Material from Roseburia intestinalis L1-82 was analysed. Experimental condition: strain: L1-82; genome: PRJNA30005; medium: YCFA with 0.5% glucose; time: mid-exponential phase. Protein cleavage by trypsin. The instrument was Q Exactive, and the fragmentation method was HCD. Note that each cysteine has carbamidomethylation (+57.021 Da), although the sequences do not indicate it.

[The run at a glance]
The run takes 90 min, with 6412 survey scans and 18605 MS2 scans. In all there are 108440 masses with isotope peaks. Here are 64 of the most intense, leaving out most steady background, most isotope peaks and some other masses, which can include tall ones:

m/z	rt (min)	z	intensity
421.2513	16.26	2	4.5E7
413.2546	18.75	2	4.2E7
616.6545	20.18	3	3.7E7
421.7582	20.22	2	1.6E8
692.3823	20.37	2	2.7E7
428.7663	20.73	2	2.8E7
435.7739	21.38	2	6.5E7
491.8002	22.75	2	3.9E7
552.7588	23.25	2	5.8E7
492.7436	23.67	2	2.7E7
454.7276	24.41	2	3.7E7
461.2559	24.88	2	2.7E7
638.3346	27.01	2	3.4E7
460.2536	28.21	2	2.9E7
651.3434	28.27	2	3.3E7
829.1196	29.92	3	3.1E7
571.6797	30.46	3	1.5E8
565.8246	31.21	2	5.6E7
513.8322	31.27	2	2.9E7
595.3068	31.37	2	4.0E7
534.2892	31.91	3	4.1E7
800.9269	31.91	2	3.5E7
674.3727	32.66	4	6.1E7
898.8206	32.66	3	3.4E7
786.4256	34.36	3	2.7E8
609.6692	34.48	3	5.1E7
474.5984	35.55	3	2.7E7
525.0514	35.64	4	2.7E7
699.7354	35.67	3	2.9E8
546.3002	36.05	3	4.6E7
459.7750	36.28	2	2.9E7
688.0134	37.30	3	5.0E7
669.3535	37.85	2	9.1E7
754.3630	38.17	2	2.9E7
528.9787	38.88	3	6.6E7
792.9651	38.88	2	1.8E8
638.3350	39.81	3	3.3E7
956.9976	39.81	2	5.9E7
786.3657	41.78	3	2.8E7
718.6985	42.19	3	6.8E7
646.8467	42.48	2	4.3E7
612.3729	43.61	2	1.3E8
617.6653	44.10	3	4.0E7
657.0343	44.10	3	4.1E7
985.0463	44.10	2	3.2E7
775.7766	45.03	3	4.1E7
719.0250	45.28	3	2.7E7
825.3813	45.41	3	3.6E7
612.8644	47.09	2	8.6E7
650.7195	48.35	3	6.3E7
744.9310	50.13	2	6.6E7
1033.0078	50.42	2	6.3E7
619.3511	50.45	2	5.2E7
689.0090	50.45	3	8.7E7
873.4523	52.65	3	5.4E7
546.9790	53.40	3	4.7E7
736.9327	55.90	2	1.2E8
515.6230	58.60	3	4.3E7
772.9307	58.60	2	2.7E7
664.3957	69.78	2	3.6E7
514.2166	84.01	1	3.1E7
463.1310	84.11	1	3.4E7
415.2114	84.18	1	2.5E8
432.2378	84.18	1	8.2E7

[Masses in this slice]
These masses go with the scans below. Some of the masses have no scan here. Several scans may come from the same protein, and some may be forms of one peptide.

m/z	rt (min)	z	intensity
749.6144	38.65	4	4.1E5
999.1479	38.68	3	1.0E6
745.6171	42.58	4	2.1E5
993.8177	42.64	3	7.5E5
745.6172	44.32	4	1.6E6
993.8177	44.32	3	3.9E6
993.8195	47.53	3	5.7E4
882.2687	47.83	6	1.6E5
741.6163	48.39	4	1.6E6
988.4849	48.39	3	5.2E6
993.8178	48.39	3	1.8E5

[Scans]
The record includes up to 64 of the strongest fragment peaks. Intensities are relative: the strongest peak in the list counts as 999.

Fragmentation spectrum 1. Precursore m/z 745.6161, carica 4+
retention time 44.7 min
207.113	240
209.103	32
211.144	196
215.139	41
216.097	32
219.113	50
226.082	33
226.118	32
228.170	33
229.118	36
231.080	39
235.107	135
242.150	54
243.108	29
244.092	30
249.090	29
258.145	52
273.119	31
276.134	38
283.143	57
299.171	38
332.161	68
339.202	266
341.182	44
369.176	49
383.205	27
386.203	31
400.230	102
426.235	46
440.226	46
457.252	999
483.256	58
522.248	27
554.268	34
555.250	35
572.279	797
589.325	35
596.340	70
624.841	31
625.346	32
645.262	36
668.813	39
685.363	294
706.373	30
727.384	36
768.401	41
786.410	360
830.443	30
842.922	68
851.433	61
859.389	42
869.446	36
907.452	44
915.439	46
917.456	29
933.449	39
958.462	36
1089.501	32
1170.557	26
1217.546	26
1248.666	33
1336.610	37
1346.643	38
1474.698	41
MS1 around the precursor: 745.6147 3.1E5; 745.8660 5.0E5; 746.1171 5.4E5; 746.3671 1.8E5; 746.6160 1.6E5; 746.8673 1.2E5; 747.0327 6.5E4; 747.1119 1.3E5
Top hit: YAPIQSGIMVTIHAYTGDQM[Oxidation]TLDGPQR [0.55] / YAPIQSGIM[Oxidation]VTIHAYTGDQMTLDGPQR [0.30]
The fragments leave the site open.
Peak labels for the leading candidate:
ion	m/z
a2	207.113
int. HA	209.103
int. PI	211.144
int. TI	215.139
int. QS	216.097
int. PQ	226.118
int. LD	229.118
int. M[Oxidation]T-H2O	231.080
b2	235.107
int. IQ	242.150
int. DQ	244.092
int. M[Oxidation]T	249.090
int. SGI	258.145
int. QSG	273.119
b3	332.161
int. PIQ	339.202
y3-NH3	383.205
int. IQSG	386.203
y3	400.230
int. PIQS	426.235
y4-NH3	440.226
y4	457.252
int. PIQSG	483.256
y9-H2O^2	522.248
y5-H2O	554.268
y5-NH3	555.250
y5	572.279
int. PIQSGI	596.340
y6	685.363
b13^2	706.373
y7-H2O	768.401
y7	786.410
b8	830.443
y8-CH4SO	869.446
y8-H2O	915.439
y8	933.449

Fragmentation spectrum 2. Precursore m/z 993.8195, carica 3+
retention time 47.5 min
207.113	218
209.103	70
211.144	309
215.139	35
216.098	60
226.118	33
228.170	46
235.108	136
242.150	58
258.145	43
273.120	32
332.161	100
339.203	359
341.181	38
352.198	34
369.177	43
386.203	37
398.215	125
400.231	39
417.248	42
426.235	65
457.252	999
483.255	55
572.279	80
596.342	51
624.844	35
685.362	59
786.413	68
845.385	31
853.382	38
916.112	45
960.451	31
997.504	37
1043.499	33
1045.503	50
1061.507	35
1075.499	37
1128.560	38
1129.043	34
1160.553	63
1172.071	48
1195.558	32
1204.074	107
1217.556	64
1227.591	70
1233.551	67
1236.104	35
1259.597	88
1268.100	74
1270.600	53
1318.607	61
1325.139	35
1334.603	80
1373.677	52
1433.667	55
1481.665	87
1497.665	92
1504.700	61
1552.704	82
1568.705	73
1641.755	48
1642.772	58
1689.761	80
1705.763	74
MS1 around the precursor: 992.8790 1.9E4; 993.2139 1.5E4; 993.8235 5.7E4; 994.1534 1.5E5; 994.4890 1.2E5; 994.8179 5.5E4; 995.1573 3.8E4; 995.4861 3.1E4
Top hit: YAPIQSGIMVTIHAYTGDQM[Oxidation]TLDGPQR [0.95]
Peak labels:
ion	m/z
a2	207.113
int. HA	209.103
int. PI	211.144
int. TI	215.139
int. QS	216.098
int. PQ	226.118
b2	235.108
int. IQ	242.150
int. SGI	258.145
int. QSG	273.120
b3	332.161
int. PIQ	339.203
int. TIH	352.198
int. IQSG	386.203
y3	400.231
int. PIQS	426.235
y4	457.252
int. PIQSG	483.255
y5	572.279
int. PIQSGI	596.342
y6	685.362
y7	786.413
y15^2	853.382
y17^2	960.451
y9-CH4SO	997.504
y9-H2O	1043.499
y9	1061.507
y19^2	1075.499
y21-CH4SO^2	1128.560
y21^2	1160.553
y22-CH4SO^2	1172.071
y22^2	1204.074
y11	1233.551
y23-CH4SO^2	1236.104
y23-NH3^2	1259.597
y23^2	1268.100
y12-CH4SO	1270.600
y12	1334.603
y13-CH4SO	1433.667
y13	1497.665
y14-CH4SO	1504.700
y14	1568.705
y15-CH4SO	1641.755
y15-CH4SO iso1	1642.772
y15	1705.763

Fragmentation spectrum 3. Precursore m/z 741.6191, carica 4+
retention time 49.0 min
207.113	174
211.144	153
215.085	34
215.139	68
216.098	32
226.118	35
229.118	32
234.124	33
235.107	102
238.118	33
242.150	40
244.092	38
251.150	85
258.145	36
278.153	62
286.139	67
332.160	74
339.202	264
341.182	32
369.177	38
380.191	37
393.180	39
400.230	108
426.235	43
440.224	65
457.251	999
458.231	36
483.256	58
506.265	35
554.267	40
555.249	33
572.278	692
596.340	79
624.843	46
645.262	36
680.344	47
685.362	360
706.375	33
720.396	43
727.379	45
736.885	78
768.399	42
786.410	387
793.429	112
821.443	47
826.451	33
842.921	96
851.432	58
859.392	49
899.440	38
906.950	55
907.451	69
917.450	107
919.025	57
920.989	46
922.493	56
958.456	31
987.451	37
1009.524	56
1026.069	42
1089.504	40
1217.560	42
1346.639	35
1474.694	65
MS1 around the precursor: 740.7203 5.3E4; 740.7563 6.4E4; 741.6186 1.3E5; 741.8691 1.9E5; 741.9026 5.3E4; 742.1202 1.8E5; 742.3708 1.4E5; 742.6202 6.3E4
Compared with scan 2, the neutral mass is about 15.99 Da lighter. The peaks in common include scan 2's b2, b3, y3, y4, y5, y6 and y7. Moved by the same mass: scan 2's y11 to 1217.560.
Top hit: YAPIQSGIMVTIHAYTGDQMTLDGPQR [0.90]
Peak labels:
ion	m/z
a2	207.113
int. PI	211.144
int. TI	215.139
int. QS	216.098
int. PQ	226.118
int. LD	229.118
b2	235.107
int. IQ	242.150
int. DQ	244.092
int. SGI	258.145
int. LDG	286.139
b3	332.160
int. PIQ	339.202
y3	400.230
int. PIQS	426.235
y4-NH3	440.224
y4	457.251
int. PIQSG	483.256
y5-H2O	554.267
y5-NH3	555.249
y5	572.278
int. PIQSGI	596.340
y6	685.362
b13^2	706.375
y7-H2O	768.399
y7	786.410
y8-H2O	899.440
y8	917.450
y11	1217.560
Likely also present: LHESKDLVHWNLLPSALSTTTLLDMK (4+), giving b2 251.150, y2 278.153, b3 380.191, y3 393.180, y4 506.265, y6 720.396, y7 821.443, b8 922.493, y9 1009.524

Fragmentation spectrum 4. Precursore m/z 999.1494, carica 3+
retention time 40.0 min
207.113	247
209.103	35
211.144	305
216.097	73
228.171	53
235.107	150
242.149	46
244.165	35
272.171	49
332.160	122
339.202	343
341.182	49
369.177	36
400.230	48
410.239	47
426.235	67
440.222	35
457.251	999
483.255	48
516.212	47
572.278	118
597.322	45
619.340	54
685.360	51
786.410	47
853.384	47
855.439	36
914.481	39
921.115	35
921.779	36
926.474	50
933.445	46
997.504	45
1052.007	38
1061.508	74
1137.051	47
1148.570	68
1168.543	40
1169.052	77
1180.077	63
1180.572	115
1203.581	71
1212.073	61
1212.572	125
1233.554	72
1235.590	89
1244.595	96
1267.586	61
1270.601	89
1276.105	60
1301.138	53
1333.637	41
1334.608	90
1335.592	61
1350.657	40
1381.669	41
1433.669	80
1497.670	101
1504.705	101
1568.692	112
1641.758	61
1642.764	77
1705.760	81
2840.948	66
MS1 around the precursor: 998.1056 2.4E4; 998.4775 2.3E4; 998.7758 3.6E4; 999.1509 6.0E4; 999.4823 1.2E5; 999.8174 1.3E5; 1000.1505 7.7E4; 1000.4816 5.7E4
Against scan 2, the neutral mass is about 15.99 Da heavier. Shared peaks include scan 2's y7, y9, y11, y12, y13, y14, y15 and y15^2. Shifted by that mass, divided by the ion's charge: scan 2's y21^2 to 1168.543, y22^2 to 1212.073, y23^2 to 1276.105.
Top hit: YAPIQSGIM[Oxidation]VTIHAYTGDQM[Oxidation]TLDGPQR [0.99]
Peak labels:
ion	m/z
a2	207.113
int. HA	209.103
int. PI	211.144
int. QS	216.097
b2	235.107
int. IQ	242.149
b3	332.160
int. PIQ	339.202
y3	400.230
int. APIQ	410.239
int. PIQS	426.235
y4-NH3	440.222
y4	457.251
int. PIQSG	483.255
y5	572.278
y6	685.360
y7	786.410
y15^2	853.384
y25^3	921.115
y8	933.445
y9-CH4SO	997.504
y9	1061.508
y21^2	1168.543
y21^2 iso1	1169.052
y22-CH4SO^2	1180.077
y22-CH4SO^2 iso1	1180.572
b22-H2O^2	1203.581
y22^2	1212.073
b22^2	1212.572
y11	1233.554
y23-NH3^2	1267.586
y12-CH4SO	1270.601
y23^2	1276.105
y12	1334.608
y13-CH4SO	1433.669
y13	1497.670
y14-CH4SO	1504.705
y14	1568.692
y15-CH4SO	1641.758
y15-CH4SO iso1	1642.764
y15	1705.760

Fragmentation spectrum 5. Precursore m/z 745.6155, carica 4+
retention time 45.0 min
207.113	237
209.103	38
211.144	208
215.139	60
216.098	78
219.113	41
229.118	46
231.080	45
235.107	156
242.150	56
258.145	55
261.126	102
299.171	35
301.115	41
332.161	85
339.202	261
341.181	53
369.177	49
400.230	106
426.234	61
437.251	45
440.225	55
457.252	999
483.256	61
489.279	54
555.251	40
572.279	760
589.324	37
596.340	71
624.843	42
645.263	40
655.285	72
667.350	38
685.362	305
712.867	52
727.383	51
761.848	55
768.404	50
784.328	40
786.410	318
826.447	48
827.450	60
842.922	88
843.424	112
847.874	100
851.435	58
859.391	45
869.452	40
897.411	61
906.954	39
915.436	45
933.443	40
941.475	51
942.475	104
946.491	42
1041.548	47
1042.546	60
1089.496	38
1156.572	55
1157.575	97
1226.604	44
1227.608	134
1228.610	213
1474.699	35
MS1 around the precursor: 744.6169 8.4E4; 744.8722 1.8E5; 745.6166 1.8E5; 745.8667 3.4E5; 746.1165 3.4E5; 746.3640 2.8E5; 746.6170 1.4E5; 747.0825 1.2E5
Same neutral mass as scan 2, at another charge, but 2 min earlier. The peaks in common include that scan's b2, b3, y3, y4, y5, y6 and y7.
Top hit: YAPIQSGIMVTIHAYTGDQM[Oxidation]TLDGPQR [0.90]
Peak labels:
ion	m/z
a2	207.113
int. HA	209.103
int. PI	211.144
int. TI	215.139
int. QS	216.098
int. LD	229.118
b2	235.107
int. IQ	242.150
int. SGI	258.145
int. GDQ	301.115
b3	332.161
int. PIQ	339.202
y3	400.230
int. PIQS	426.234
y4-NH3	440.225
y4	457.252
int. PIQSG	483.256
y5-NH3	555.251
y5	572.279
int. PIQSGI	596.340
y6-H2O	667.350
y6	685.362
y7-H2O	768.404
y7	786.410
y8-CH4SO	869.452
y8-H2O	915.436
y8	933.443
b10-H2O	1042.546

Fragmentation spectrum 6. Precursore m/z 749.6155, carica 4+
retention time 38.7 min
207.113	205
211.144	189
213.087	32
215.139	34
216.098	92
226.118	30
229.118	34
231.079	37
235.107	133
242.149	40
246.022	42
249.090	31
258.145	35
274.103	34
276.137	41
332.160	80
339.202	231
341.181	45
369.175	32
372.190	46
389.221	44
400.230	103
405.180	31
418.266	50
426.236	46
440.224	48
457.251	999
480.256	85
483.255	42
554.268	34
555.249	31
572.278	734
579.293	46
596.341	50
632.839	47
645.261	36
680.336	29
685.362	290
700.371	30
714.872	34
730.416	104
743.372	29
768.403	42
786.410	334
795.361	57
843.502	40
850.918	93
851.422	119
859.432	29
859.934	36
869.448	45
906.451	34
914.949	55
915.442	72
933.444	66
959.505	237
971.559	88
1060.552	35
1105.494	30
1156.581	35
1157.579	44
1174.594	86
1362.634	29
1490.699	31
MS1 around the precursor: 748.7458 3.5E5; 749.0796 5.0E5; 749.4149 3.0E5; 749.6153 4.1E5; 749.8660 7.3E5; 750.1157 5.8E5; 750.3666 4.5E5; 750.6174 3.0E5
The same neutral mass as scan 4, in a different charge state. Recurring here: that scan's b2, b3, y3, y4, y5, y6, y7 and y8.
Top hit: YAPIQSGIM[Oxidation]VTIHAYTGDQM[Oxidation]TLDGPQR [0.90]
Peak labels:
ion	m/z
a2	207.113
int. PI	211.144
int. TI	215.139
int. QS	216.098
int. PQ	226.118
int. LD	229.118
int. M[Oxidation]T-H2O	231.079
b2	235.107
int. IQ	242.149
int. M[Oxidation]T	249.090
int. SGI	258.145
int. TGD	274.103
b3	332.160
int. PIQ	339.202
y3	400.230
int. SGIM[Oxidation]	405.180
int. PIQS	426.236
y4-NH3	440.224
y4	457.251
int. PIQSG	483.255
y5-H2O	554.268
y5-NH3	555.249
y5	572.278
int. PIQSGI	596.341
y6	685.362
y7-H2O	768.403
y7	786.410
y8-CH4SO	869.448
y8-H2O	915.442
y8	933.444
Likely also present: M[Oxidation]KLIEVIAGVNTPDETVSAIK (3+), giving b2 276.137, b3 389.221, y4 418.266, b6 730.416, b7 843.502, y9 959.505, b9 971.559, y10 1060.552, y11 1174.594

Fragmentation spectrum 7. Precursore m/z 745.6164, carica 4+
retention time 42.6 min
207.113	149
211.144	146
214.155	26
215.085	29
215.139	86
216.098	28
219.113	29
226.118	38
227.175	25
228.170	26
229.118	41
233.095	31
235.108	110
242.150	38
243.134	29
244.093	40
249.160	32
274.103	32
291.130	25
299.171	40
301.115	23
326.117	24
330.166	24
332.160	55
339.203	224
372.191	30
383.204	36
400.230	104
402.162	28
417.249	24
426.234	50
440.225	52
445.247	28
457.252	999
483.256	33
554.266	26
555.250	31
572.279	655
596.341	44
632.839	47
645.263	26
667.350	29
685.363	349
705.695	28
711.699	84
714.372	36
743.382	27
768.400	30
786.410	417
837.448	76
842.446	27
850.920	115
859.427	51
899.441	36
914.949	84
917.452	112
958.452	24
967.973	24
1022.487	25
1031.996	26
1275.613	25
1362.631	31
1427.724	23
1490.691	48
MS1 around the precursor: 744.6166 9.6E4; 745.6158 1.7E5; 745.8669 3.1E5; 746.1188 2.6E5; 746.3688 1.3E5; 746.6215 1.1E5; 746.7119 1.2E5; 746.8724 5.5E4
The same neutral mass as scan 2, in a different charge state, but 5 min earlier. A modification may sit on another residue here, which would move the fragments between the two sites. The peaks in common include that scan's b2, b3, y3, y4, y5, y6 and y7.
Top hit: YAPIQSGIM[Oxidation]VTIHAYTGDQMTLDGPQR [0.90]
Peak labels:
ion	m/z
a2	207.113
int. PI	211.144
int. IQ-CO	214.155
int. MT-H2O	215.085
int. TI	215.139
int. QS	216.098
int. PQ	226.118
int. LD	229.118
int. MT	233.095
b2	235.108
int. IQ	242.150
int. DQ	244.093
int. TGD	274.103
int. GDQ	301.115
int. TLD	330.166
b3	332.160
int. PIQ	339.203
y3-NH3	383.204
y3	400.230
int. TGDQ	402.162
a4	417.249
int. PIQS	426.234
y4-NH3	440.225
b4	445.247
y4	457.252
int. PIQSG	483.256
y5-H2O	554.266
y5-NH3	555.250
y5	572.279
int. PIQSGI	596.341
y6-H2O	667.350
y6	685.363
b13^2	714.372
y7-H2O	768.400
y7	786.410
y8-H2O	899.441
y8	917.452
b18^2	967.973
b19^2	1031.996
b13	1427.724

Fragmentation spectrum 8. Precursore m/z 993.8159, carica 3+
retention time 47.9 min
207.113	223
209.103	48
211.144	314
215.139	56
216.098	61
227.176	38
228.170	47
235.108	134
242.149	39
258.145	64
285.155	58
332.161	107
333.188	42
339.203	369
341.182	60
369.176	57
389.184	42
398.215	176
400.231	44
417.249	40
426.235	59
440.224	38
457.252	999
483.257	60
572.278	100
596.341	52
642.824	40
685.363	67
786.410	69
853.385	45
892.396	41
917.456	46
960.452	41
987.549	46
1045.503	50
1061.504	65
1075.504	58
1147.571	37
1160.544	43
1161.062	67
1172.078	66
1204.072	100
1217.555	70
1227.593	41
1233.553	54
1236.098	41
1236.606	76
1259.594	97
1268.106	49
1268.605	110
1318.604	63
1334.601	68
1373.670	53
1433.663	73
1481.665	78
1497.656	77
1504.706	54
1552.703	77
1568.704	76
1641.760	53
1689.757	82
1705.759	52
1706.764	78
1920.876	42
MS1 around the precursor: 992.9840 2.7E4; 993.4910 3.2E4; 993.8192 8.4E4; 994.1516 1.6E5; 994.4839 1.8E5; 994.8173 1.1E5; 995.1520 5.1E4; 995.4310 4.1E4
The same neutral mass as scan 5, in a different charge state, but 3 min later. Recurring here: scan 5's b2, b3, y3, y4, y5, y6 and y7.
Top hit: YAPIQSGIMVTIHAYTGDQM[Oxidation]TLDGPQR [0.95] / YAPIQSGIM[Oxidation]VTIHAYTGDQMTLDGPQR [0.05]
The fragments leave the site open.
Peak labels for the leading candidate:
ion	m/z
a2	207.113
int. HA	209.103
int. PI	211.144
int. TI	215.139
int. QS	216.098
b2	235.108
int. IQ	242.149
int. SGI	258.145
b3	332.161
int. PIQ	339.203
int. SGIM	389.184
y3	400.231
int. PIQS	426.235
y4-NH3	440.224
y4	457.252
int. PIQSG	483.257
y5	572.278
int. PIQSGI	596.341
y6	685.363
y7	786.410
y15^2	853.385
y17^2	960.452
y9	1061.504
y19^2	1075.504
y22-CH4SO^2	1172.078
y22^2	1204.072
y11	1233.553
y23-CH4SO^2	1236.098
y23-CH4SO^2 iso1	1236.606
y23-NH3^2	1259.594
y23^2	1268.106
y23^2 iso1	1268.605
y12	1334.601
y13-CH4SO	1433.663
y13	1497.656
y14-CH4SO	1504.706
y14	1568.704
y15-CH4SO	1641.760
y15	1705.759
y15 iso1	1706.764

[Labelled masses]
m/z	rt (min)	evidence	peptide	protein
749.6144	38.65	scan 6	YAPIQSGIM[Oxidation]VTIHAYTGDQM[Oxidation]TLDGPQR	gap
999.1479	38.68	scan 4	YAPIQSGIM[Oxidation]VTIHAYTGDQM[Oxidation]TLDGPQR	gap
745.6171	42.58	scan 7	YAPIQSGIM[Oxidation]VTIHAYTGDQMTLDGPQR	gap
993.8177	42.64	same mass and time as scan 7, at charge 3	YAPIQSGIM[Oxidation]VTIHAYTGDQMTLDGPQR	gap
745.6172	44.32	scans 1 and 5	YAPIQSGIMVTIHAYTGDQM[Oxidation]TLDGPQR	gap
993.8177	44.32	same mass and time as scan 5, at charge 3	YAPIQSGIMVTIHAYTGDQM[Oxidation]TLDGPQR	gap
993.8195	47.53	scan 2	YAPIQSGIMVTIHAYTGDQM[Oxidation]TLDGPQR	gap
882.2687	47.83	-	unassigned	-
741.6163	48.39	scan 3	YAPIQSGIMVTIHAYTGDQMTLDGPQR	gap
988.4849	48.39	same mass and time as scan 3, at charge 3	YAPIQSGIMVTIHAYTGDQMTLDGPQR	gap
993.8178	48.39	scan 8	YAPIQSGIMVTIHAYTGDQM[Oxidation]TLDGPQR (site uncertain)	gap